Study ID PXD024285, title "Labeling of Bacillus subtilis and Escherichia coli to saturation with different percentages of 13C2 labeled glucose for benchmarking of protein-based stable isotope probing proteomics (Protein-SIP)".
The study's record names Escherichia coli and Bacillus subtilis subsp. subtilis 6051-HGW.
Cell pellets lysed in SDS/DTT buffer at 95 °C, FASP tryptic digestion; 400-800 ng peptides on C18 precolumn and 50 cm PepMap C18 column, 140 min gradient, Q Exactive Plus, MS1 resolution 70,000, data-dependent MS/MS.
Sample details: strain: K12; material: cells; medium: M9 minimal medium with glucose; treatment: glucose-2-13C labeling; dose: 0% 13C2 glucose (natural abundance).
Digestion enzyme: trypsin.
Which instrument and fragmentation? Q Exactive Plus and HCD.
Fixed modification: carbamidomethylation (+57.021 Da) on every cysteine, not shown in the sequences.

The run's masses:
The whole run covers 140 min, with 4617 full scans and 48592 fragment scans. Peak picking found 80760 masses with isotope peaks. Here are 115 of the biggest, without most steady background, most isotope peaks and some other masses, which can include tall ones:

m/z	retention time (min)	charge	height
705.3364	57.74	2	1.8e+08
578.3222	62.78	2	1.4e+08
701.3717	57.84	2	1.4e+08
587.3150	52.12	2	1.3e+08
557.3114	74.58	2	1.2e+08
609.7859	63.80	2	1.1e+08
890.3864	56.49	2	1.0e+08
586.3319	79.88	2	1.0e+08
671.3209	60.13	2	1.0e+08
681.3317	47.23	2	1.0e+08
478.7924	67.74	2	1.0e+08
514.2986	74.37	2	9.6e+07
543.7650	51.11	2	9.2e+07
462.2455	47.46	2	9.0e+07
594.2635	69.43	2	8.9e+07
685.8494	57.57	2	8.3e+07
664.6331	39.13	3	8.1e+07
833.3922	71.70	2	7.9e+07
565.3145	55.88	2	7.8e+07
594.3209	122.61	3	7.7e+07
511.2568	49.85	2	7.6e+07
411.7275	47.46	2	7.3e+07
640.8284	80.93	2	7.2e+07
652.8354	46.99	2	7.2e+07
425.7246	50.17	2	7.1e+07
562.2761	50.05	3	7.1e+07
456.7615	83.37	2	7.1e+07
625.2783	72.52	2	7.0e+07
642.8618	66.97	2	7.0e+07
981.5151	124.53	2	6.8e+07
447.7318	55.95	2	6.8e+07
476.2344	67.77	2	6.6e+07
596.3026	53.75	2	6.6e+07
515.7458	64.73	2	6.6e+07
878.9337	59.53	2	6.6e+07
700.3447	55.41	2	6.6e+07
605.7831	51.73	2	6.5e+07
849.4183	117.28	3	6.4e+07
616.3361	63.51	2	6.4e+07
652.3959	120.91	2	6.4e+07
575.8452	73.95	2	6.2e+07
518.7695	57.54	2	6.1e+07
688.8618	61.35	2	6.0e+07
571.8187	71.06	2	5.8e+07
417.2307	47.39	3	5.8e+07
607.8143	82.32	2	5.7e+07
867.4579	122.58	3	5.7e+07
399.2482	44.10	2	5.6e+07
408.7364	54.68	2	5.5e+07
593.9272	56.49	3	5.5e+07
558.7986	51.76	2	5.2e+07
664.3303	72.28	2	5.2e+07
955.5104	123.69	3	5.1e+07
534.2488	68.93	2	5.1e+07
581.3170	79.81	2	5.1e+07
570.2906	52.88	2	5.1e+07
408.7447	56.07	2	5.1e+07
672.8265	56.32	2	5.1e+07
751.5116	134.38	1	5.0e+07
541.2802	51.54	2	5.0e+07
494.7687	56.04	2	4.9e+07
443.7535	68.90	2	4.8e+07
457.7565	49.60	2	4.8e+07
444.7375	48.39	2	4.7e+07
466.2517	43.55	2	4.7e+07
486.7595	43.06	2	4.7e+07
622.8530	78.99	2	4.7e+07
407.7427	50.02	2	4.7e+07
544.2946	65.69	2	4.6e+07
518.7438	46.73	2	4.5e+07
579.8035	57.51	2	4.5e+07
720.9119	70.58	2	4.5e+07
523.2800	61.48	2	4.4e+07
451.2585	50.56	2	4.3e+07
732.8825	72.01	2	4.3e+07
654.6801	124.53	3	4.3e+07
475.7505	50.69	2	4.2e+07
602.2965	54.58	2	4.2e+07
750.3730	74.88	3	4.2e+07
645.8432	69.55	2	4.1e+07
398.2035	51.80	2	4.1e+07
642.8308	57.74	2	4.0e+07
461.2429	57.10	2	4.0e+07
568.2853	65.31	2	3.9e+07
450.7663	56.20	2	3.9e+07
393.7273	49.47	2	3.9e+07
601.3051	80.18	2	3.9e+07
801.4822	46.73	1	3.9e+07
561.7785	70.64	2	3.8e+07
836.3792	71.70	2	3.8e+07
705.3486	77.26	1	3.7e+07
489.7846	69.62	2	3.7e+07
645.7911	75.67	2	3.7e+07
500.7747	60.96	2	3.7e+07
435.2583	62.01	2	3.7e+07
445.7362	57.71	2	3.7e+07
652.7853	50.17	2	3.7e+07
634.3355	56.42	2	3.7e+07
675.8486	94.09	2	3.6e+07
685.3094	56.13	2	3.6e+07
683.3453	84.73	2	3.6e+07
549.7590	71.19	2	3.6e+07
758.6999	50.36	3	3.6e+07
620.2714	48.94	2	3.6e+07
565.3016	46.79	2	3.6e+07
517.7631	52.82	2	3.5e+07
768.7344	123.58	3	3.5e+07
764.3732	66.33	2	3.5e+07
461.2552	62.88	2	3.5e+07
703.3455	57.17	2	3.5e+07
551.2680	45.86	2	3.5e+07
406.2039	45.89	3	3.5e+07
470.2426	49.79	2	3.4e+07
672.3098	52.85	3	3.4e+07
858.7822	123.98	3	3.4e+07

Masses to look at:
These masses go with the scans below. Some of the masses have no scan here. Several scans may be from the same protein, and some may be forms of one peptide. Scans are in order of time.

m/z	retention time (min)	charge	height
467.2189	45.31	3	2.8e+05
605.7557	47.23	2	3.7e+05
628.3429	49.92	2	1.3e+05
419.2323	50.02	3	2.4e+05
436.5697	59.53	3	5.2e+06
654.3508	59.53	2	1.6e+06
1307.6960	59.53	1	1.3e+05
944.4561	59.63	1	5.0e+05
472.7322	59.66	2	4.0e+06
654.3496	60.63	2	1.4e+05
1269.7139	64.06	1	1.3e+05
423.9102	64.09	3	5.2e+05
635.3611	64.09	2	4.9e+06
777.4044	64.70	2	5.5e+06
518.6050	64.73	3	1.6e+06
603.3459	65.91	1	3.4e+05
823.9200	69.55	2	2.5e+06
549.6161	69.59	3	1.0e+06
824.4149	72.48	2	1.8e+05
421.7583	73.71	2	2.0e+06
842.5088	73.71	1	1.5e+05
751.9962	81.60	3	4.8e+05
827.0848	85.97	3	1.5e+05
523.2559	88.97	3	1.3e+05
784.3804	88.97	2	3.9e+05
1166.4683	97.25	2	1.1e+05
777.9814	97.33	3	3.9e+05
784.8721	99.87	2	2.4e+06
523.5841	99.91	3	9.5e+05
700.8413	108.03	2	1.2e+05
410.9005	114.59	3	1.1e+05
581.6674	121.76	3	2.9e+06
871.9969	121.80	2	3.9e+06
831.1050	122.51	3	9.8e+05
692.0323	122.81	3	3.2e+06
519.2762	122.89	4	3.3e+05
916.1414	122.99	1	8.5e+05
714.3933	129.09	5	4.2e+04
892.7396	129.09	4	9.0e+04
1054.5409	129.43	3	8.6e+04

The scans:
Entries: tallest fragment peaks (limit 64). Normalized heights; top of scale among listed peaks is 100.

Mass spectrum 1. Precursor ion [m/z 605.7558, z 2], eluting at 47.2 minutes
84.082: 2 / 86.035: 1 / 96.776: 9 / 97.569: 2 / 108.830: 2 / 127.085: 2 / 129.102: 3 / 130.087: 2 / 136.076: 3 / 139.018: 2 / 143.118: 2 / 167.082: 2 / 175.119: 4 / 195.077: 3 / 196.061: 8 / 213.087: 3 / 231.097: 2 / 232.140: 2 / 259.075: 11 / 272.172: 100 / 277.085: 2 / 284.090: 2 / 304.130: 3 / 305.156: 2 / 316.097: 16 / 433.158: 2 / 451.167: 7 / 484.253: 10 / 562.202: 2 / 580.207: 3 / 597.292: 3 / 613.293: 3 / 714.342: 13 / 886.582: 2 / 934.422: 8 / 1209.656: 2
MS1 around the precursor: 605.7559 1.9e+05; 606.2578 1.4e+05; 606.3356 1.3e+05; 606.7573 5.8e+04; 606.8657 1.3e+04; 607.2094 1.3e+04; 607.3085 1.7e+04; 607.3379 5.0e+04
Peaks accounted for:
272.172  y2
316.097  b3-H2O
714.342  y6
259.075  b2-H2O
484.253  y4
934.422  y8
175.119  y1
136.076  imm(Y)
580.207  b5-H2O
613.293  y5
213.087  b2-CH4SO
277.085  b2
231.097  internal TE
Proposed peptide: EM(ox)GYTEPDPR
Assignment confidence: confident
Protein: Bifunctional aspartokinase/homoserine dehydrogenase 1 (thrA, P00561)

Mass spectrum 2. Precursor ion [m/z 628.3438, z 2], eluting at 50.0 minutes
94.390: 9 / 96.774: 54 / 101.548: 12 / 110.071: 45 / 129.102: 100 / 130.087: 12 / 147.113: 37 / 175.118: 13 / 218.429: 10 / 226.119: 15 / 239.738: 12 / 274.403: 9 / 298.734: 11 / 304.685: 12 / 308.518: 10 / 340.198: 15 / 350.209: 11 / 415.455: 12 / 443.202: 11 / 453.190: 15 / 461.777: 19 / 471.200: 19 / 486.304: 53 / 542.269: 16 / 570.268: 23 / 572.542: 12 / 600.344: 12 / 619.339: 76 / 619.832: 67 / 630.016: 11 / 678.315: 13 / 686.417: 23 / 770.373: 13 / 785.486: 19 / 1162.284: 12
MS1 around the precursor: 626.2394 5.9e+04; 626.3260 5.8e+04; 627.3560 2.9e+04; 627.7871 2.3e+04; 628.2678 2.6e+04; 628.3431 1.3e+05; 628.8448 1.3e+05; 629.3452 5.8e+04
Peaks accounted for:
129.102  y1-H2O
619.339  parent-H2O²⁺
619.832  parent-NH3²⁺
486.304  y4
110.071  imm(H)
147.113  y1
686.417  y6
570.268  b5
471.200  b4
785.486  y7
461.777  y8²⁺
542.269  a5
453.190  b4-H2O
340.198  internal PNK
770.373  b7
130.087  y1-NH3
443.202  a4
Proposed peptide: EGFHVVTPNKK
Assignment confidence: confident
Protein: Bifunctional aspartokinase/homoserine dehydrogenase 1 (thrA, P00561)

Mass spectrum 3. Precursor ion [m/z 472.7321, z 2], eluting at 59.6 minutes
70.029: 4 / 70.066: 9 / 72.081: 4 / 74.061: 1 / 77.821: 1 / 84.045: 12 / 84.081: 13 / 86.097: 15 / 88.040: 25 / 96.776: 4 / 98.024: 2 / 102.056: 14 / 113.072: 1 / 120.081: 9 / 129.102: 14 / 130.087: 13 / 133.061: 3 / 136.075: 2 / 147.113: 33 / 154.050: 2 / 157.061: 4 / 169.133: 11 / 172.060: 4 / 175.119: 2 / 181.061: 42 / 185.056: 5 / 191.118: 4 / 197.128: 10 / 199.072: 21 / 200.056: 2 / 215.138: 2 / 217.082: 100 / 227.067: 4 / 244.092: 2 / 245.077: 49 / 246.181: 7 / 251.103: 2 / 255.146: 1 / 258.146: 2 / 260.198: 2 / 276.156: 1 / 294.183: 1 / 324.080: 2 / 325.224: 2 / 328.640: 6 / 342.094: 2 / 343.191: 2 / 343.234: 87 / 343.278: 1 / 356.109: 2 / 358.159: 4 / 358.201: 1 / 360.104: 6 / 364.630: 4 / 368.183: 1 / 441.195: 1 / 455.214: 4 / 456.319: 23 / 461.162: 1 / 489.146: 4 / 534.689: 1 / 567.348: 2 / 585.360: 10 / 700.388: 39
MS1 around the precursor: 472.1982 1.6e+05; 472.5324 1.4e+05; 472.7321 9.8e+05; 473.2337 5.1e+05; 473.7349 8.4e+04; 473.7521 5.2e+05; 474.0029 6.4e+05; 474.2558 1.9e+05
Peaks accounted for:
217.082  a2
343.234  y3
245.077  b2
700.388  y6
147.113  y1
88.040  a1
456.319  y4
86.097  imm(L/I)
102.056  imm(E)
129.102  y1-H2O
130.087  y1-NH3
84.081  imm(K-NH3)
84.045  imm(E-H2O)
169.133  internal PV-CO
585.360  y5
197.128  internal PV
70.066  imm(P)
246.181  y2
360.104  b3
72.081  imm(V)
358.159  internal DEL
455.214  internal DELP
489.146  b4
227.067  b2-H2O
567.348  y5-H2O
325.224  y3-H2O
342.094  b3-H2O
Proposed peptide: DEDELPVK
Assignment confidence: confident
Protein: Bifunctional aspartokinase/homoserine dehydrogenase 1 (thrA, P00561)

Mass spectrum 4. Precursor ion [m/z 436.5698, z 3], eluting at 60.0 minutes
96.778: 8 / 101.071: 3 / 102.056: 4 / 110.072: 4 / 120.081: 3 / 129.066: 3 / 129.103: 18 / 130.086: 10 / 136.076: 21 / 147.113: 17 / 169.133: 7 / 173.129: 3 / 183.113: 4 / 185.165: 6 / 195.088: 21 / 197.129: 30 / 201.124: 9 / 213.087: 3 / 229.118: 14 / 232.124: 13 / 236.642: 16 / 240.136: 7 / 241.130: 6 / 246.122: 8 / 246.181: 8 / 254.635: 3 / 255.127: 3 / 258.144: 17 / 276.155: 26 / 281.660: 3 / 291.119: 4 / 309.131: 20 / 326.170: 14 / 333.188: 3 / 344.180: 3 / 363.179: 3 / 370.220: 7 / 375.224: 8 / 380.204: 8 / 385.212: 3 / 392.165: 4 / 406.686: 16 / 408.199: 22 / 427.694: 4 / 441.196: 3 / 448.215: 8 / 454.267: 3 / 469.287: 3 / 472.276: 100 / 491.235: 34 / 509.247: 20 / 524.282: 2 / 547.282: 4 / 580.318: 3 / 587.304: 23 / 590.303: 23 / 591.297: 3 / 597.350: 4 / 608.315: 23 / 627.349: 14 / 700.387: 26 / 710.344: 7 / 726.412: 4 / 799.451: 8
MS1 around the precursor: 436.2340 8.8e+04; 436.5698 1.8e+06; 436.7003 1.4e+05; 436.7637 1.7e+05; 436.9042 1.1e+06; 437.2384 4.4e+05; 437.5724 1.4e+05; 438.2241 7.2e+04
Peaks accounted for:
472.276  y4
491.235  b5-H2O
197.129  internal PV
700.387  y6
276.155  y2
587.304  y5
590.303  b6-H2O
608.315  b6
408.199  b4
195.088  b2
309.131  b3
509.247  b5
129.103  y1-H2O
258.144  y2-H2O
147.113  y1
236.642  y4²⁺
229.118  internal ID
326.170  internal IDP
130.086  y1-NH3
201.124  internal VT
246.122  b5-H2O²⁺
380.204  a4
375.224  y3
799.451  y7
169.133  internal PV-CO
183.113  internal VT-H2O
110.072  imm(H)
102.056  imm(E)
291.119  b3-H2O
580.318  a6
173.129  internal VT-CO
441.196  internal DPVE
213.087  internal DP
454.267  y4-H2O
255.127  b5²⁺
Proposed peptide: GHNVTVIDPVEK
Assignment confidence: confident
Protein: Bifunctional aspartokinase/homoserine dehydrogenase 1 (thrA, P00561)

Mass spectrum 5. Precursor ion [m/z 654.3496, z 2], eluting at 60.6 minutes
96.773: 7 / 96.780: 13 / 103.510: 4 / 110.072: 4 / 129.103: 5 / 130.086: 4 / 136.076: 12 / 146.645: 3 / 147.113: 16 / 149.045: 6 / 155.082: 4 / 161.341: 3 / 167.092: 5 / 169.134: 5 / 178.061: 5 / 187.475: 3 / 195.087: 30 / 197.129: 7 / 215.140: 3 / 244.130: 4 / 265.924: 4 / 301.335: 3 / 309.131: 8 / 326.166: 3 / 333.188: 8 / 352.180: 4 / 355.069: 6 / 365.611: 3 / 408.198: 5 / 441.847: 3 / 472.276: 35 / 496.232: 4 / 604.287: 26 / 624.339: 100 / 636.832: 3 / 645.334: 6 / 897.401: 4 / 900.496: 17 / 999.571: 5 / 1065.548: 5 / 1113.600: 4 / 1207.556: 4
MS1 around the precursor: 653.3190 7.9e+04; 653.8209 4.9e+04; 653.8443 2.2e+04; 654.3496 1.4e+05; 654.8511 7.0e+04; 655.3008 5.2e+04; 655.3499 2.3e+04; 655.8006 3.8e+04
Same neutral mass as scan 4, at another charge. Recurring here: that scan's b2, b3, b4, y1 and y4.
Peaks accounted for:
472.276  y4
195.087  b2
900.496  y8
147.113  y1
309.131  b3
645.334  parent-H2O²⁺
129.103  y1-H2O
999.571  y9
408.198  b4
167.092  a2
1113.600  y10
130.086  y1-NH3
110.072  imm(H)
Proposed peptide: GHNVTVIDPVEK
Assignment confidence: probable
Protein: Bifunctional aspartokinase/homoserine dehydrogenase 1 (thrA, P00561)

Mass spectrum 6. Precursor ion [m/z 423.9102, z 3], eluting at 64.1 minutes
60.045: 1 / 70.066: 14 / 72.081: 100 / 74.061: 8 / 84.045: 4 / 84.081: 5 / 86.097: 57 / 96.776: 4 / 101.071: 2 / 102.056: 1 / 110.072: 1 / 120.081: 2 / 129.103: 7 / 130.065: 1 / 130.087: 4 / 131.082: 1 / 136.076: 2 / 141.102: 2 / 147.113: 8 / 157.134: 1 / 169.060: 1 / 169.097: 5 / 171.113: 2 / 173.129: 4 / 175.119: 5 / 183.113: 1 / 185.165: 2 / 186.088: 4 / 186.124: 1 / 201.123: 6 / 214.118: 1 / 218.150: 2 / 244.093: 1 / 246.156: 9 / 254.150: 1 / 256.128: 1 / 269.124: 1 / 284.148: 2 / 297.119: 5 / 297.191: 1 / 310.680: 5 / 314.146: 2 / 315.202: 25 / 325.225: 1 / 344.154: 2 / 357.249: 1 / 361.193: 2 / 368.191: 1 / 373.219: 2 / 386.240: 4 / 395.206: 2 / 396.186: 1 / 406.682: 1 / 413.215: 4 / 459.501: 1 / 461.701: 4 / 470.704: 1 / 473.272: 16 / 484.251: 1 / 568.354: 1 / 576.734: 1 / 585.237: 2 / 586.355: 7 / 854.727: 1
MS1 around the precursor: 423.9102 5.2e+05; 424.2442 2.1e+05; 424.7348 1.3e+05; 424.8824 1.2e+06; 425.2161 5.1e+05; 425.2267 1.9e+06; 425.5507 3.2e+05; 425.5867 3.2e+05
Peaks accounted for:
72.081  imm(V)
86.097  imm(L/I)
315.202  y3
473.272  y5
70.066  imm(P)
147.113  y1
74.061  y1²⁺
129.103  y1-H2O
586.355  y6
201.123  y2-NH3
84.081  imm(K-NH3)
297.119  b3-NH3
169.097  internal AP
84.045  imm(Q-NH3)
386.240  y4
413.215  b4
130.087  y1-NH3
186.088  b2
314.146  b3
141.102  internal AP-CO
101.071  a1
218.150  y2
171.113  internal VA
395.206  b4-H2O
396.186  b4-NH3
60.045  imm(S)
484.251  b5
169.060  b2-NH3
256.128  internal SAP
297.191  y3-H2O
Proposed peptide: QGQVATVLSAPAK
Assignment confidence: confident
Protein: Bifunctional aspartokinase/homoserine dehydrogenase 1 (thrA, P00561)

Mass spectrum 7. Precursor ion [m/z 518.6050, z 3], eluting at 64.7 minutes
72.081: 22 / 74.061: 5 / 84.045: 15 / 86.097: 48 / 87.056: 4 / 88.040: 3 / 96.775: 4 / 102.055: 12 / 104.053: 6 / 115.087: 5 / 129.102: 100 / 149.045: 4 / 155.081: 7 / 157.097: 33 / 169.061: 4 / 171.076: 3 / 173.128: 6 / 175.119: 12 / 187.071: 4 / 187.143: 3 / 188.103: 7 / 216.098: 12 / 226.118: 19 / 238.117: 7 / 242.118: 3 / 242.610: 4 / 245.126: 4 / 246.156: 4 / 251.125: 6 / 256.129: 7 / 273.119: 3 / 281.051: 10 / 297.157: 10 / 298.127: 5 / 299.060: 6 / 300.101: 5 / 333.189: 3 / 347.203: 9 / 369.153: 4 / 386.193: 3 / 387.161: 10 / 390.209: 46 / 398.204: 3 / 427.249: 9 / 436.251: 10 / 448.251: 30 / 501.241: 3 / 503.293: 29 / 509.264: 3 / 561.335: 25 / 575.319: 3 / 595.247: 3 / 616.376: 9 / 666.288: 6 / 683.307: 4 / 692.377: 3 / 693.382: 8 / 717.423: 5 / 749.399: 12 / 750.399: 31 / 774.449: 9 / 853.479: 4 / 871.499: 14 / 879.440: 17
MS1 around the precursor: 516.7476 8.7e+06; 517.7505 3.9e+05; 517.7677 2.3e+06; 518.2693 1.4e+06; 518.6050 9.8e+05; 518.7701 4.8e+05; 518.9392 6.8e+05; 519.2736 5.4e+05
Peaks accounted for:
86.097  imm(L/I)
390.209  y4
503.293  y5
226.118  internal APG
84.045  imm(Q-NH3)
871.499  y9
175.119  y1
216.098  b2
387.161  b4
436.251  y9²⁺
297.157  internal PQA
774.449  y8
427.249  y9-H2O²⁺
616.376  y6
188.103  a2
256.129  internal PGT
238.117  internal PGT-H2O
666.288  b7-NH3
717.423  y7
74.061  imm(T)
683.307  b7
369.153  b4-H2O
87.056  a1
245.126  a3
333.189  y3
273.119  b3
595.247  b6-NH3
575.319  y12-H2O²⁺
Proposed peptide: NTGNPQAPGTLIGASR
Assignment confidence: confident
Protein: Bifunctional aspartokinase/homoserine dehydrogenase 1 (thrA, P00561)

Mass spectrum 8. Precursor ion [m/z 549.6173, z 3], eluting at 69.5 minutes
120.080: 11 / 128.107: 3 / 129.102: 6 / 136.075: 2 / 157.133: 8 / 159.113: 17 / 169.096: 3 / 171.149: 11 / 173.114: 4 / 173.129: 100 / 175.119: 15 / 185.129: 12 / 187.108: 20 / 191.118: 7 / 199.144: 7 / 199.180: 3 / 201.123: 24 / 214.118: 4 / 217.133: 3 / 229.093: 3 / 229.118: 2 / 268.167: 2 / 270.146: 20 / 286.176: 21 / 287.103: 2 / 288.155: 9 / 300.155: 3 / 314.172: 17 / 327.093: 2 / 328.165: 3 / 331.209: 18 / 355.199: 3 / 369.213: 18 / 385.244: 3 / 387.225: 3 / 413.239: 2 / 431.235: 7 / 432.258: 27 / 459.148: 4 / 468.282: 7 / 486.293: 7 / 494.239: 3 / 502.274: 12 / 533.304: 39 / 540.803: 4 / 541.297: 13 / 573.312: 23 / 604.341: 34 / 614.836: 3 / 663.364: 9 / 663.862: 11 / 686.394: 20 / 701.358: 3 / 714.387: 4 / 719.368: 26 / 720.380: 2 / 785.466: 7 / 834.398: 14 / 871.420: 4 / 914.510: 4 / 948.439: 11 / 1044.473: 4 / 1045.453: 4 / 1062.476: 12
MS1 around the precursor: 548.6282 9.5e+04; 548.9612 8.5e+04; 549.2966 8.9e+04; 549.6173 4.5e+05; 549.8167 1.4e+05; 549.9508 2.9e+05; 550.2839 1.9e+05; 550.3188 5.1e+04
Peaks accounted for:
173.129  a2
533.304  y5
604.341  y6
432.258  y4
719.368  y7
201.123  b2
286.176  internal SVV
270.146  b3-H2O
187.108  internal SV
331.209  y3
369.213  b4-H2O
159.113  internal SV-CO
175.119  y1
834.398  y8
1062.476  y10
171.149  internal VV-CO
948.439  y9
288.155  b3
468.282  b5-H2O
199.144  internal VV
486.293  b5
1045.453  y10-NH3
1044.473  y10-H2O
459.148  internal NNDD
214.118  internal VN
385.244  internal SVVV
387.225  b4
701.358  y7-H2O
169.096  internal SV-H2O
229.093  internal NN
268.167  internal SVV-H2O
Proposed peptide: SISVVVNNDDATTGVR
Assignment confidence: confident
Protein: Bifunctional aspartokinase/homoserine dehydrogenase 1 (thrA, P00561)
Likely also present: LAEVLAAANAR, 2+, precursor 549.82. Ions: b2 185.129, b3 314.172, b4 413.239, y4 431.235, y5 502.274, y6 573.312, y7 686.394, y8 785.466, y9 914.510

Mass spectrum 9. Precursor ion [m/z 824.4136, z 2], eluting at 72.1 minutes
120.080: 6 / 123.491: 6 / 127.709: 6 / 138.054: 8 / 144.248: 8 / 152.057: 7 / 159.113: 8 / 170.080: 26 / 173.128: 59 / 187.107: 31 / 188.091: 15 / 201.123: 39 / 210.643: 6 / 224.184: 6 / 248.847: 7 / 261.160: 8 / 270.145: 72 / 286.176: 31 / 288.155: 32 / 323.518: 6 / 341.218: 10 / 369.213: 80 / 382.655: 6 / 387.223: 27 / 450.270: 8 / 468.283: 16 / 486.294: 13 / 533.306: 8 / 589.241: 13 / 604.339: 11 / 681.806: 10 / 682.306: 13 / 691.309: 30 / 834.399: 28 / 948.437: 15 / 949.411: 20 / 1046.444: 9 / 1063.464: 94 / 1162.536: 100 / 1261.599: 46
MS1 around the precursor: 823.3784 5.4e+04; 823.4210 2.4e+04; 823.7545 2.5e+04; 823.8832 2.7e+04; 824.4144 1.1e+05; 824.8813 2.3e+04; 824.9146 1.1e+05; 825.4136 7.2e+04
Relative to scan 8, this peptide measures about 0.98 Da heavier. The peaks in common include that scan's b2, b3, b4, b5, y5, y6, y8 and y9. Shifted by that mass: that scan's y10 to 1063.464.
Peaks accounted for:
1162.536  y11
1063.464  y10
369.213  b4-H2O
270.145  b3-H2O
173.128  a2
1261.599  y12
201.123  b2
288.155  b3
187.107  internal SV
286.176  internal SVV
834.399  y8
387.223  b4
468.283  b5-H2O
948.437  y9
486.294  b5
604.339  y6
1046.444  y10-NH3
159.113  internal SV-CO
533.306  y5
Proposed peptide: SISVVVN(deam)NDDATTGVR
Assignment confidence: possible
Other possibilities: SISVVVNN(deam)DDATTGVR [unlikely]
Same sequence; the site is what is uncertain.
Protein: Bifunctional aspartokinase/homoserine dehydrogenase 1 (thrA, P00561)

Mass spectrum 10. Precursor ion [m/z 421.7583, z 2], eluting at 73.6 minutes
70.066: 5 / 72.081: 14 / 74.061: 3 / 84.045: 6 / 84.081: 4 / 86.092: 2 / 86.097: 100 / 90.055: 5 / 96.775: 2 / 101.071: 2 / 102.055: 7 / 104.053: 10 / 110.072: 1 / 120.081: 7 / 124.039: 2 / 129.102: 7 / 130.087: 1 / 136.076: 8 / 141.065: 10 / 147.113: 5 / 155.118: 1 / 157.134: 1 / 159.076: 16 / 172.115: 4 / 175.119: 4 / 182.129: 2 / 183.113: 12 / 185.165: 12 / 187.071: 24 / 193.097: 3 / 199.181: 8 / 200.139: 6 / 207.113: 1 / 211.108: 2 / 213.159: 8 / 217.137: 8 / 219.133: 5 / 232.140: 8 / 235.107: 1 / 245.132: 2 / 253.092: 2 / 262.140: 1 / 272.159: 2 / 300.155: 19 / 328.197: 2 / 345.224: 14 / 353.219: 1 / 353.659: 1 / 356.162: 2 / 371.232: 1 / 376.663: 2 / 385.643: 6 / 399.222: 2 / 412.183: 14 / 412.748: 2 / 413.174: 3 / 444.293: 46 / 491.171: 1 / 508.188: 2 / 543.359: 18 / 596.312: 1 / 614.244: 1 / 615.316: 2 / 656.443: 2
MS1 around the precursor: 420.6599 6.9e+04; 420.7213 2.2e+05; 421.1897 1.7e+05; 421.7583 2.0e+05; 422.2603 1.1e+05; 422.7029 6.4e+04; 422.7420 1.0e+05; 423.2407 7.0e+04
Peaks accounted for:
86.097  imm(L/I)
444.293  y4
187.071  b2
300.155  b3
543.359  y5
159.076  a2
72.081  imm(V)
345.224  y3
185.165  internal LV-CO
213.159  internal LV
232.140  y2
102.055  imm(E)
84.045  imm(E-H2O)
175.119  y1
656.443  y6
399.222  b4
328.197  y3-NH3
272.159  a3
412.748  parent-H2O²⁺
Proposed peptide: GELVVLGR
Assignment confidence: confident
Protein: Bifunctional aspartokinase/homoserine dehydrogenase 1 (thrA, P00561)

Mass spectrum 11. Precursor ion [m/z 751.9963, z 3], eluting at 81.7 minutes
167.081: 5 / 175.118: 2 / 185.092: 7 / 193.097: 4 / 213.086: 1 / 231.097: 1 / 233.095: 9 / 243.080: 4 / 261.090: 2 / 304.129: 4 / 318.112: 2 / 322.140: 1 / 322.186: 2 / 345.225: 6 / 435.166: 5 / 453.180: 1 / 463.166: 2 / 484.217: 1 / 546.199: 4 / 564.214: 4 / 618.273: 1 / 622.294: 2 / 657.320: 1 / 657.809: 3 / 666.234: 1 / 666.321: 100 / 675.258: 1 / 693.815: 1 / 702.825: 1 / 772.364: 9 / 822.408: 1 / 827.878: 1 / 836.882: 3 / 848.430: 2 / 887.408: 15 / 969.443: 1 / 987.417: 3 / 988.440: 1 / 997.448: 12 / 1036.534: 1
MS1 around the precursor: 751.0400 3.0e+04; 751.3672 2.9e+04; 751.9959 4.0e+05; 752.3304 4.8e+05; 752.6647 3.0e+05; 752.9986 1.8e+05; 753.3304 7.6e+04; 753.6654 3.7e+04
Peaks accounted for:
666.321  y12²⁺
887.408  y16²⁺
997.448  y18²⁺
772.364  y14²⁺
233.095  a2
185.092  internal PD-CO
345.225  y3
243.080  b2-H2O
564.214  b5-H2O
304.129  internal GYT-H2O
836.882  y15²⁺
657.809  y12-NH3²⁺
318.112  b3
175.118  y1
261.090  b2
463.166  b4-H2O
848.430  y8
213.086  internal PD
657.320  y12-H2O²⁺
827.878  y15-H2O²⁺
484.217  internal DPRD
322.140  internal GYT
988.440  y18-H2O²⁺
453.180  internal MGYT
231.097  internal TE
Proposed peptide: EMGYTEPDPRDDLSGMDVAR
Assignment confidence: probable
Protein: Bifunctional aspartokinase/homoserine dehydrogenase 1 (thrA, P00561)

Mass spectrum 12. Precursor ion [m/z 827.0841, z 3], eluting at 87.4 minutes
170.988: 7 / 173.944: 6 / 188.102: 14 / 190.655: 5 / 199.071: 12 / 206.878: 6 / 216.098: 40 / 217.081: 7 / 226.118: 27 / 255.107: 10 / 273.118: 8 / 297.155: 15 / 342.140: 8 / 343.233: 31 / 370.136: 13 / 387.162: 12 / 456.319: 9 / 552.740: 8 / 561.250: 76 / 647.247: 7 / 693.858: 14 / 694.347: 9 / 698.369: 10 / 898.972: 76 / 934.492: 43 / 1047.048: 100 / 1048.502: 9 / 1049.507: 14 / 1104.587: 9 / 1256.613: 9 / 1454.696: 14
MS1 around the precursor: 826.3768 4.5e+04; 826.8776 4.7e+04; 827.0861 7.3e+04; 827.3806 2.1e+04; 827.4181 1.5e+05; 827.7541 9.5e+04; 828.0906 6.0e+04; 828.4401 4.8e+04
Compared with scan 7, the neutral mass is about 925.44 Da heavier. Shared peaks include scan 7's b2, b3 and b4. Moved by the same mass, divided by the ion's charge: scan 7's y9²⁺ to 898.972 (y17²⁺ here).
Peaks accounted for:
1047.048  y20²⁺
898.972  y17²⁺
934.492  y18²⁺
216.098  b2
343.233  y3
226.118  internal PQ
297.155  internal PQA
188.102  a2
370.136  b4-NH3
199.071  b2-NH3
387.162  b4
255.107  b3-H2O
456.319  y4
273.118  b3
Proposed peptide: NTGNPQAPGTLIGASRDEDELPVK
Assignment confidence: probable
Protein: Bifunctional aspartokinase/homoserine dehydrogenase 1 (thrA, P00561)

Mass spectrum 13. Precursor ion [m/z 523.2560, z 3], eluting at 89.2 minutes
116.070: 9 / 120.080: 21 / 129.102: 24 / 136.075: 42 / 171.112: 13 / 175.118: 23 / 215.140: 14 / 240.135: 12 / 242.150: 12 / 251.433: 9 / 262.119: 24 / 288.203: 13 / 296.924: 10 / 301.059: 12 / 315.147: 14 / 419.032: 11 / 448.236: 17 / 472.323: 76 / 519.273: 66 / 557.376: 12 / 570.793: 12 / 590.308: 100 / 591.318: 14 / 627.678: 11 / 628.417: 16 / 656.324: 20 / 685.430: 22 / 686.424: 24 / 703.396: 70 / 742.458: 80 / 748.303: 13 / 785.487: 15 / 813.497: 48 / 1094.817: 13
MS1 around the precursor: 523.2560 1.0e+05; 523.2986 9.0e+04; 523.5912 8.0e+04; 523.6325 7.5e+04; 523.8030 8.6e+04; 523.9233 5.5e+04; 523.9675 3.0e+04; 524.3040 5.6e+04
Peaks accounted for:
590.308  y5
703.396  y6
519.273  y4
136.075  imm(Y)
175.118  y1
448.236  y3
288.203  y2
748.303  b8-H2O
242.150  internal AAV
Proposed peptide: NGSDYSAAVLAACLR
Assignment confidence: probable
Protein: Bifunctional aspartokinase/homoserine dehydrogenase 1 (thrA, P00561)

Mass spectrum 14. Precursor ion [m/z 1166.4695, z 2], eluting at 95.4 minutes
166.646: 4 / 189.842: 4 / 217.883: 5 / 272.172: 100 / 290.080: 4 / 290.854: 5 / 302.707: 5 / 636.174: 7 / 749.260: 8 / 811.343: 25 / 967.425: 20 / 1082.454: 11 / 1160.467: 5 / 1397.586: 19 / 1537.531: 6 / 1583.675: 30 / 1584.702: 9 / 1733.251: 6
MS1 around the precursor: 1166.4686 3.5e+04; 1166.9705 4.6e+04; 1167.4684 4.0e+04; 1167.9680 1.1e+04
Peaks accounted for:
272.172  y2
1583.675  y13
811.343  y6
967.425  y8
1397.586  y12
1082.454  y9
749.260  b6
636.174  b5
290.080  internal CE
Proposed peptide: ADCCEIWTDVDGVYTCDPR
Assignment confidence: probable
Protein: Bifunctional aspartokinase/homoserine dehydrogenase 1 (thrA, P00561)

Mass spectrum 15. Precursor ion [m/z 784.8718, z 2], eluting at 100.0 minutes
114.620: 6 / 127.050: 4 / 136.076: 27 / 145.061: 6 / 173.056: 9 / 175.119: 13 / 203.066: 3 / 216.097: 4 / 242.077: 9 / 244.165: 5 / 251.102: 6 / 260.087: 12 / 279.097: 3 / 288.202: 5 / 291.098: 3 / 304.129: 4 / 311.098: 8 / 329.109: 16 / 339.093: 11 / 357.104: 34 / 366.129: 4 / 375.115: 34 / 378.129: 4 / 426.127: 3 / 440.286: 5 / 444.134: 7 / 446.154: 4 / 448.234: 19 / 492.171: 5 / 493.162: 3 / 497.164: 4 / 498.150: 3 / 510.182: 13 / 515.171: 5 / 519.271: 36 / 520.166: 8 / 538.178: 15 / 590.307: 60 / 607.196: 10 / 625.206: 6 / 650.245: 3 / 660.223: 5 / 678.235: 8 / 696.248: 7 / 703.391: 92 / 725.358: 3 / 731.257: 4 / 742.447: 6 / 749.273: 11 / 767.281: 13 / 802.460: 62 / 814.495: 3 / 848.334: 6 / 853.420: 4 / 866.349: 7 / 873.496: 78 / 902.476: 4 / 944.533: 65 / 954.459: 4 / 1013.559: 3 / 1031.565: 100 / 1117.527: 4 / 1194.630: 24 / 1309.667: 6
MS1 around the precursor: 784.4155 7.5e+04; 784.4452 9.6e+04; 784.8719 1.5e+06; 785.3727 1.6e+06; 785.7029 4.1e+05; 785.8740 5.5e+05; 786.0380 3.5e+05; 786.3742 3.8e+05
Compared with scan 13, this peptide measures about 0.98 Da heavier. Recurring here: scan 13's y1, y2, y3, y4, y5 and y6.
Peaks accounted for:
1031.565  y10
703.391  y6
873.496  y8
944.533  y9
802.460  y7
590.307  y5
519.271  y4
357.104  b4-H2O
375.115  b4
136.076  imm(Y)
1194.630  y11
448.234  y3
538.178  b5
175.119  y1
510.182  a5
767.281  b8
260.087  b3
749.273  b8-H2O
607.196  b6-H2O
173.056  b2
242.077  b3-H2O
678.235  b7-H2O
520.166  b5-H2O
696.248  b7
866.349  b9
251.102  internal YS
145.061  a2
625.206  b6
1309.667  y12
848.334  b9-H2O
288.202  y2
366.129  internal SDY
203.066  internal SD
1013.559  y10-H2O
279.097  internal DY
Proposed peptide: N(deam)GSDYSAAVLAACLR
Assignment confidence: confident
Protein: Bifunctional aspartokinase/homoserine dehydrogenase 1 (thrA, P00561)

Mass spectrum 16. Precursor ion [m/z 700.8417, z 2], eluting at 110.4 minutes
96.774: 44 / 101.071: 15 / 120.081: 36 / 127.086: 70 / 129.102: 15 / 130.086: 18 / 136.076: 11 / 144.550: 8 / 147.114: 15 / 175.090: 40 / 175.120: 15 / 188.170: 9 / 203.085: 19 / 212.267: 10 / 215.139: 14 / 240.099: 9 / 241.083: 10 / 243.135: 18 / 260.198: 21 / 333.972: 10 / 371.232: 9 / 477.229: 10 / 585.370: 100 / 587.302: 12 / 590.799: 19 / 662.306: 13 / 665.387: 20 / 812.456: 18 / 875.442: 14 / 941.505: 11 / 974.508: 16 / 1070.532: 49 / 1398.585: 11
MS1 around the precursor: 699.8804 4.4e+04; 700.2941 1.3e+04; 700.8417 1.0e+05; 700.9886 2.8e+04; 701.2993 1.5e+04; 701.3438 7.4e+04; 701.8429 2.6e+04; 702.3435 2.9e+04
Peaks accounted for:
1070.532  y8
175.090  a2
120.081  imm(F)
260.198  y2
665.387  y5
590.799  y9-H2O²⁺
203.085  b2
812.456  y6
243.135  internal LE
130.086  y1-NH3
147.114  y1
129.102  y1-H2O
101.071  imm(Q)
215.139  internal LE-CO
136.076  imm(Y)
941.505  y7
371.232  y3-H2O
Proposed peptide: AMQEEFYLELK
Assignment confidence: confident
Protein: Bifunctional aspartokinase/homoserine dehydrogenase 1 (thrA, P00561)

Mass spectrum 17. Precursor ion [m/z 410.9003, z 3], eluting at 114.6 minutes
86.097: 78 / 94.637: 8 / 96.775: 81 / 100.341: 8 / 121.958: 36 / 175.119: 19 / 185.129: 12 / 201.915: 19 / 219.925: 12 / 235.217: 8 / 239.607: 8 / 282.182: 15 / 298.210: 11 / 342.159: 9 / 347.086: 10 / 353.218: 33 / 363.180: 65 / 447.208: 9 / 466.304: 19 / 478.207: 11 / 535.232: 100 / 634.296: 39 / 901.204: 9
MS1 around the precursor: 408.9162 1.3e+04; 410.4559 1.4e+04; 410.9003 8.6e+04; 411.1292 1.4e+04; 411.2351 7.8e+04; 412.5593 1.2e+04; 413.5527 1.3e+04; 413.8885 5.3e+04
Peaks accounted for:
535.232  y5
86.097  imm(L/I)
363.180  y3
634.296  y6
175.119  y1
185.129  b2
298.210  b3
478.207  y4
239.607  y4²⁺
Proposed peptide: LAIISVVGDGMR
Assignment confidence: confident
Protein: Bifunctional aspartokinase/homoserine dehydrogenase 1 (thrA, P00561)

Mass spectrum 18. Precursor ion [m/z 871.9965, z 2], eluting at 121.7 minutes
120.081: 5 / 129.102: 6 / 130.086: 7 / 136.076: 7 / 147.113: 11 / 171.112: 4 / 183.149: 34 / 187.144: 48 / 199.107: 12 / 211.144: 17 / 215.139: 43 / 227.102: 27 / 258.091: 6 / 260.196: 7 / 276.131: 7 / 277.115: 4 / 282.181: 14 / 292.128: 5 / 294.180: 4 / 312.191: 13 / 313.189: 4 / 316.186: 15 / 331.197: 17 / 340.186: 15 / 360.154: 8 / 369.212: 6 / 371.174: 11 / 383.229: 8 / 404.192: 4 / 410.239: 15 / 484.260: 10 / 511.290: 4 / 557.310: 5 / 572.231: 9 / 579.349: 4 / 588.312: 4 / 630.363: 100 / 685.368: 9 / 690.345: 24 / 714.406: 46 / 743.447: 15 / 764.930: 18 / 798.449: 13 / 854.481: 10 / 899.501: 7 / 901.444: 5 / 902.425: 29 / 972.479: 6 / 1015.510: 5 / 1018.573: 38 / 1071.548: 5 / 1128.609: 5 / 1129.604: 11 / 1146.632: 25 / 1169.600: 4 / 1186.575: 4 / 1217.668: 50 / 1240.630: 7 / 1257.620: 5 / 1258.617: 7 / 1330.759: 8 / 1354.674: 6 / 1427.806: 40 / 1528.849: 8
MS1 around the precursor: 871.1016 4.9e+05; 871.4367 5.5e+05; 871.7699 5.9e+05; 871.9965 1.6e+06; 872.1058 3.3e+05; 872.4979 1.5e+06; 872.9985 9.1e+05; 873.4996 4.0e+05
Peaks accounted for:
630.363  y5
1217.668  y10
187.144  a2
714.406  y12²⁺
215.139  b2
1427.806  y12
1018.573  y8
183.149  internal PI-CO
1146.632  y9
764.930  y13²⁺
211.144  internal PI
410.239  internal PIAQ
316.186  b3
743.447  y6
282.181  internal PIA
312.191  internal ITP
199.107  internal TP
1129.604  y9-NH3
147.113  y1
371.174  internal IPC
484.260  internal IPCL
854.481  b8-H2O
685.368  internal PIAQFQ
1330.759  y11
1528.849  y13
383.229  internal TPIA
130.086  y1-NH3
260.196  y2
258.091  internal PC
129.102  y1-H2O
557.310  internal PIAQF
120.081  imm(F)
404.192  internal QFQ
313.189  internal IAQ
171.112  internal TP-CO
294.180  internal ITP-H2O
579.349  b6-H2O
Proposed peptide: TITPIAQFQIPCLIK
Assignment confidence: confident
Protein: Bifunctional aspartokinase/homoserine dehydrogenase 1 (thrA, P00561)

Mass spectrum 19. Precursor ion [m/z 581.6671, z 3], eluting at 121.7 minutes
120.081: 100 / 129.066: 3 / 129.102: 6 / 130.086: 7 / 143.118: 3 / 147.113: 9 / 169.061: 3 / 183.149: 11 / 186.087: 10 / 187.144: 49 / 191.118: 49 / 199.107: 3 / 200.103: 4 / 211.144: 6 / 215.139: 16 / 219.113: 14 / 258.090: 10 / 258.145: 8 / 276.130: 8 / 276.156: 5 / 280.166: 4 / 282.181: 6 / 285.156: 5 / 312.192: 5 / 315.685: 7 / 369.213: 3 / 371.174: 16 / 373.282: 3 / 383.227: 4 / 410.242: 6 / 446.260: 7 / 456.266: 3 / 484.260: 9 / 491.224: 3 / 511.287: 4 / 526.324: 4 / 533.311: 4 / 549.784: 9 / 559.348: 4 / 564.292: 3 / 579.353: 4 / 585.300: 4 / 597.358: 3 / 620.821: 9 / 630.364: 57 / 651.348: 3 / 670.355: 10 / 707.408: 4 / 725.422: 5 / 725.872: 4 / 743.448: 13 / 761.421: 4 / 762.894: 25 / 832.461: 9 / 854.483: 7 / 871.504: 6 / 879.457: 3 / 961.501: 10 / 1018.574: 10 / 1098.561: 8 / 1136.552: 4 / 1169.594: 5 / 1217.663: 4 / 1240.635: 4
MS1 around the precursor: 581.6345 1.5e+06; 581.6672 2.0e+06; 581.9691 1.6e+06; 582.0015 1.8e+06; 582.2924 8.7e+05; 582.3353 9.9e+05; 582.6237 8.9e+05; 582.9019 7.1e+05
Same neutral mass as scan 18, in a different charge state and at about the same time. Recurring here: that scan's b2, y1, y5, y6, y8 and y10.
Peaks accounted for:
120.081  imm(F)
630.364  y5
187.144  y3²⁺
371.174  internal IPC
215.139  b2
743.448  y6
183.149  internal PI-CO
1018.574  y8
258.090  internal PC
484.260  internal IPCL
147.113  y1
854.483  b8-H2O
315.685  y5²⁺
130.086  y1-NH3
129.102  y1-H2O
410.242  internal PIAQ
211.144  internal PI
282.181  internal PIA
871.504  y7
312.192  internal ITP
725.422  b7
200.103  internal AQ
526.324  b5
533.311  y4
707.408  b7-H2O
383.227  internal TPIA
1217.663  y10
579.353  b6-H2O
373.282  y3
199.107  internal TP
597.358  b6
Proposed peptide: TITPIAQFQIPCLIK
Assignment confidence: confident
Protein: Bifunctional aspartokinase/homoserine dehydrogenase 1 (thrA, P00561)
Likely also present: AFGQVAAHEAMALGIEK, 3+, precursor 581.64. Ions: b2 219.113, y2 276.156, y4 446.260, y5 559.348, y7 761.421, y8 832.461, y9 961.501, y10 1098.561, y11 1169.594, y12 1240.635

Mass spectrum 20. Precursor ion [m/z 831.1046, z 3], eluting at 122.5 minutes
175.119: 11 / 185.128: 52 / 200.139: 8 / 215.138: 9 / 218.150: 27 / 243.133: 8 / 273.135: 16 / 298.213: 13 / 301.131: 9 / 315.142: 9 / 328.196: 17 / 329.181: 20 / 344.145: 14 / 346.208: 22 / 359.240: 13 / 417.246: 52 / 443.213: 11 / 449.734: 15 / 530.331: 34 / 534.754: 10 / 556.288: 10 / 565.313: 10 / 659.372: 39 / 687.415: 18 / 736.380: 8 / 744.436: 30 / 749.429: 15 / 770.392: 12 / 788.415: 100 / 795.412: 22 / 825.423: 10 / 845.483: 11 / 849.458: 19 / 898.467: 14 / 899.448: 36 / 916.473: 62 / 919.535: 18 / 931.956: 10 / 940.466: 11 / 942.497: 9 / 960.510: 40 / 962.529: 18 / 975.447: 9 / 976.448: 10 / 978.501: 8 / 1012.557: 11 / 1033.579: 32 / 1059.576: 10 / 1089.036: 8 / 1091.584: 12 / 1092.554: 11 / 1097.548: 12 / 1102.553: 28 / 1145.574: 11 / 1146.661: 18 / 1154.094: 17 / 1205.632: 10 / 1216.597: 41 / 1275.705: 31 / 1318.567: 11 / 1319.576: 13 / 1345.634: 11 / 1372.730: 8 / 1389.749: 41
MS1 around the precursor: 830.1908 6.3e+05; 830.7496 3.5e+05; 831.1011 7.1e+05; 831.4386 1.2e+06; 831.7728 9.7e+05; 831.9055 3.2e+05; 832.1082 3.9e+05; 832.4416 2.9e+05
Peaks accounted for:
788.415  y7
916.473  y8
185.128  b2
417.246  y4
1216.597  y10
1389.749  b13
659.372  y6
899.448  y8-NH3
530.331  y5
1033.579  b10
1275.705  b12
1102.553  y9
218.150  y2
346.208  y3
329.181  y3-NH3
1146.661  b11
919.535  b9
328.196  y3-H2O
1154.094  y20²⁺
273.135  internal NW-CO
449.734  y8-H2O²⁺
749.429  b7
898.467  y8-H2O
298.213  b3
1097.548  y19²⁺
1145.574  y20-NH3²⁺
940.466  y16²⁺
443.213  internal EELA
1345.634  y11
825.423  parent-NH3³⁺
931.956  y16-NH3²⁺
301.131  internal NW
315.142  internal WQ
215.138  internal LT
200.139  y2-H2O
1372.730  b13-NH3
1089.036  y19-NH3²⁺
243.133  internal LE
Proposed peptide: ALLTNVHGLNLENWQEELAQAK
Assignment confidence: confident
Protein: Bifunctional aspartokinase/homoserine dehydrogenase 1 (thrA, P00561)

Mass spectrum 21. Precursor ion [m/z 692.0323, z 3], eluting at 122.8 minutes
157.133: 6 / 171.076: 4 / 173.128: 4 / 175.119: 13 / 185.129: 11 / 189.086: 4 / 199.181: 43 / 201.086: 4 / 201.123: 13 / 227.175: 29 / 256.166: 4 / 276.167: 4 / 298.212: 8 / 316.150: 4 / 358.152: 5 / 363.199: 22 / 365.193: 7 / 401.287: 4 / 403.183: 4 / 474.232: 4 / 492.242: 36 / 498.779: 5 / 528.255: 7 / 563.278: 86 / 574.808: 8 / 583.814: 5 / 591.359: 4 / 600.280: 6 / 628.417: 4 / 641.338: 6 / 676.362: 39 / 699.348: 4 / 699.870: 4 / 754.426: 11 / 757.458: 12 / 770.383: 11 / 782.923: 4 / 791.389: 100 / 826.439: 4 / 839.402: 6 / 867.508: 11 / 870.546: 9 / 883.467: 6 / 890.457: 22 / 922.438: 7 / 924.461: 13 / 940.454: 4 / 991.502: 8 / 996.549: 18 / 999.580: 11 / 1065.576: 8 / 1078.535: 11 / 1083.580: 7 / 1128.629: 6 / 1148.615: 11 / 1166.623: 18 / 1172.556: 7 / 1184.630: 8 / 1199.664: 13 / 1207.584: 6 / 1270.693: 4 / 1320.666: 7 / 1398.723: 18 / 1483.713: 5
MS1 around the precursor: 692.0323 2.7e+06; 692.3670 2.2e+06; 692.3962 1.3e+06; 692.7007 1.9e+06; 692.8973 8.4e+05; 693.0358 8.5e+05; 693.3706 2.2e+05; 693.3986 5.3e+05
Peaks accounted for:
791.389  y7
563.278  y5
199.181  a2
676.362  y6
492.242  y4
227.175  b2
890.457  y8
363.199  y3
996.549  b9
1398.723  b13
1166.623  b11-H2O
924.461  y17²⁺
175.119  y1
201.123  internal TV
754.426  b7
1078.535  y10
867.508  b8
1065.576  b10-H2O
991.502  y9
298.212  b3
1184.630  b11
1083.580  b10
1320.666  y12
365.193  internal AVGH
839.402  y15²⁺
1207.584  y11
498.779  b9²⁺
358.152  internal GHY
1483.713  y13
583.814  b11-H2O²⁺
201.086  internal AE
173.128  internal TV-CO
782.923  b15-H2O²⁺
403.183  internal STVD
189.086  internal ST
591.359  b6
699.870  b13²⁺
276.167  y2
474.232  y4-H2O
171.076  internal ST-H2O
316.150  internal TVD
Proposed peptide: LLAVGHYLESTVDIAESTR
Assignment confidence: confident
Protein: Bifunctional aspartokinase/homoserine dehydrogenase 1 (thrA, P00561)
Likely also present: IAAEEIENLLLR, 2+, precursor 692.40. Ions: b2 185.129, b3 256.166, y3 401.287, y5 628.417, y6 757.458, y7 870.546, y8 999.580, y9 1128.629, y10 1199.664, y11 1270.693

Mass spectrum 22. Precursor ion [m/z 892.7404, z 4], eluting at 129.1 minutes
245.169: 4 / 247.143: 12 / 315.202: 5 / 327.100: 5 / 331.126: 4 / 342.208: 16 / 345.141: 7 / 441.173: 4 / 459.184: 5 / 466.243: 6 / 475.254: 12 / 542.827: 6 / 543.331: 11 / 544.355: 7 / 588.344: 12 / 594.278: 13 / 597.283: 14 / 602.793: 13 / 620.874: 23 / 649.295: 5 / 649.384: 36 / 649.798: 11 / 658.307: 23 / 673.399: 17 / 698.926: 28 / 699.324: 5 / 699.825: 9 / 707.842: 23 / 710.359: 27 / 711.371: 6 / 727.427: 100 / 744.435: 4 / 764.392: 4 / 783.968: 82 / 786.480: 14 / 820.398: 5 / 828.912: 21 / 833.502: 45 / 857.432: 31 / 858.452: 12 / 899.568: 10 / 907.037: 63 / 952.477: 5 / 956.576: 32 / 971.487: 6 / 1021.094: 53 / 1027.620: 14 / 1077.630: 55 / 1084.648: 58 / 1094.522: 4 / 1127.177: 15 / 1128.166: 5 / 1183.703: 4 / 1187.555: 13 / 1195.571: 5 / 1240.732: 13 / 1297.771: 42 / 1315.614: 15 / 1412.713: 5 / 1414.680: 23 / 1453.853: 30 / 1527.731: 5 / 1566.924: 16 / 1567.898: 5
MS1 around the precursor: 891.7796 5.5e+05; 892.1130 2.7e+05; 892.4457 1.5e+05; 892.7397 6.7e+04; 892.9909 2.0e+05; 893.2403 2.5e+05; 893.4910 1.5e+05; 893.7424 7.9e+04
Peaks accounted for:
727.427  y15²⁺
783.968  y16²⁺
907.037  y18²⁺
1084.648  y10
1077.630  y21²⁺
1021.094  y20²⁺
833.502  y17²⁺
1297.771  y13
649.384  y13²⁺
956.576  y19²⁺
857.432  b7
1453.853  y15
698.926  y14²⁺
710.359  b6
620.874  y12²⁺
707.842  b12²⁺
658.307  b11²⁺
1414.680  b12
828.912  b14²⁺
673.399  y5
1566.924  y16
1315.614  b11
1127.177  y22²⁺
786.480  y6
597.283  b5
1027.620  y9
594.278  b10²⁺
1240.732  y12
1187.555  b10
247.143  internal VF
475.254  internal EVFV
649.798  b11-NH3²⁺
899.568  y7
699.825  b12-NH3²⁺ iso1
544.355  y4
345.141  internal TDQ
971.487  b8
466.243  b4
542.827  y10²⁺
459.184  internal NTDQ
699.324  b12-NH3²⁺
820.398  b14-NH3²⁺
649.295  b11-H2O²⁺
764.392  b13²⁺
331.126  internal NTD
1183.703  y11
Proposed peptide: VTHQMLFNTDQVIEVFVIGVGGVGGALLEQLKR
Assignment confidence: confident
Protein: Bifunctional aspartokinase/homoserine dehydrogenase 1 (thrA, P00561)

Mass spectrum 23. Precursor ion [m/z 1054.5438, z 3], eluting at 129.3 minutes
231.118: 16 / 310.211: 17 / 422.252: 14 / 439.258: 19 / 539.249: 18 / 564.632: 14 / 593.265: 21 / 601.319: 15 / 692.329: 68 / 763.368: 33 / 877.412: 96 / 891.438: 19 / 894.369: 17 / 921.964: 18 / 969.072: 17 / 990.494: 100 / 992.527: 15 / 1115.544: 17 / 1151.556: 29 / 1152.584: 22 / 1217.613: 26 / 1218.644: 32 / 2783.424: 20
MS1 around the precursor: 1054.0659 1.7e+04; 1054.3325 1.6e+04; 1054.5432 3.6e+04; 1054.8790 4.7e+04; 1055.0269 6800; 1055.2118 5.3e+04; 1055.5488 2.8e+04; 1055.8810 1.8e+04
Peaks accounted for:
990.494  y9
877.412  y8
692.329  y6
763.368  y7
1151.556  b11
1217.613  y11
439.258  internal PVIE
539.249  b4
310.211  internal LPV
Proposed peptide: FLYDTNVGAGLPVIENLQNLLNAGDELMK
Assignment confidence: probable
Protein: Bifunctional aspartokinase/homoserine dehydrogenase 1 (thrA, P00561)

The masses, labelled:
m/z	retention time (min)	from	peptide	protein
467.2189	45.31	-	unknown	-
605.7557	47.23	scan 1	EM(ox)GYTEPDPR	thrA
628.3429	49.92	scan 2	EGFHVVTPNKK	thrA
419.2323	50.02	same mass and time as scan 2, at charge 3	EGFHVVTPNKK	thrA
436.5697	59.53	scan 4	GHNVTVIDPVEK	thrA
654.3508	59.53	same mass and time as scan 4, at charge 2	GHNVTVIDPVEK	thrA
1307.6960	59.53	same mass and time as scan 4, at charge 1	GHNVTVIDPVEK	thrA
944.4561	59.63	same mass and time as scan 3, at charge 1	DEDELPVK	thrA
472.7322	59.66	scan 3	DEDELPVK	thrA
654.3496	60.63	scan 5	GHNVTVIDPVEK	thrA
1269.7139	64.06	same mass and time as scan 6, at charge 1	QGQVATVLSAPAK	thrA
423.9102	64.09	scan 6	QGQVATVLSAPAK	thrA
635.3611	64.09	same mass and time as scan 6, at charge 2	QGQVATVLSAPAK	thrA
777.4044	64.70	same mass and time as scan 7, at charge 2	NTGNPQAPGTLIGASR	thrA
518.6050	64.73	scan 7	NTGNPQAPGTLIGASR	thrA
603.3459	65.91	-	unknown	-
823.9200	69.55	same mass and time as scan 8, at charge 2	SISVVVNNDDATTGVR	thrA
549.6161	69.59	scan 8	SISVVVNNDDATTGVR	thrA
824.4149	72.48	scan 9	SISVVVN(deam)NDDATTGVR (site uncertain)	thrA
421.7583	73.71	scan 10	GELVVLGR	thrA
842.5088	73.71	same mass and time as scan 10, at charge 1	GELVVLGR	thrA
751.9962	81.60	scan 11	EMGYTEPDPRDDLSGMDVAR	thrA
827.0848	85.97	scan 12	NTGNPQAPGTLIGASRDEDELPVK	thrA
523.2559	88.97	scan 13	NGSDYSAAVLAACLR	thrA
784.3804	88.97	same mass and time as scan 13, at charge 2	NGSDYSAAVLAACLR	thrA
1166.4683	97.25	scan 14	ADCCEIWTDVDGVYTCDPR	thrA
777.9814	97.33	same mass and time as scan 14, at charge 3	ADCCEIWTDVDGVYTCDPR	thrA
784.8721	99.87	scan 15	N(deam)GSDYSAAVLAACLR	thrA
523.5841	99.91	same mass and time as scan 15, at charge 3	N(deam)GSDYSAAVLAACLR	thrA
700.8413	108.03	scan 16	AMQEEFYLELK	thrA
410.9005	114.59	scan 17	LAIISVVGDGMR	thrA
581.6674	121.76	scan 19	TITPIAQFQIPCLIK	thrA
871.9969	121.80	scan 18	TITPIAQFQIPCLIK	thrA
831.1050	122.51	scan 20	ALLTNVHGLNLENWQEELAQAK	thrA
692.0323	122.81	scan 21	LLAVGHYLESTVDIAESTR	thrA
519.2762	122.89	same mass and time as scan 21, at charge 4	LLAVGHYLESTVDIAESTR	thrA
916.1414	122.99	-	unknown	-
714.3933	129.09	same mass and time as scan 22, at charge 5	VTHQMLFNTDQVIEVFVIGVGGVGGALLEQLKR	thrA
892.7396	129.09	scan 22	VTHQMLFNTDQVIEVFVIGVGGVGGALLEQLKR	thrA
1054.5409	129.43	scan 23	FLYDTNVGAGLPVIENLQNLLNAGDELMK	thrA

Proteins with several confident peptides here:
- Scans 1, 2, 3, 4, 5, 6, 7, 8, 9, 10, 11, 12, 13, 14, 15, 16, 17, 18, 19, 20, 21, 22 and 23: 19 peptides of Bifunctional aspartokinase/homoserine dehydrogenase 1 (thrA, P00561). These scans cover residues 30-42, 142-172, 197-238, 269-307, 373-383, 396-407, 438-486, 508-529, 570-580, 603-631 and 662-681 of its 820 residues.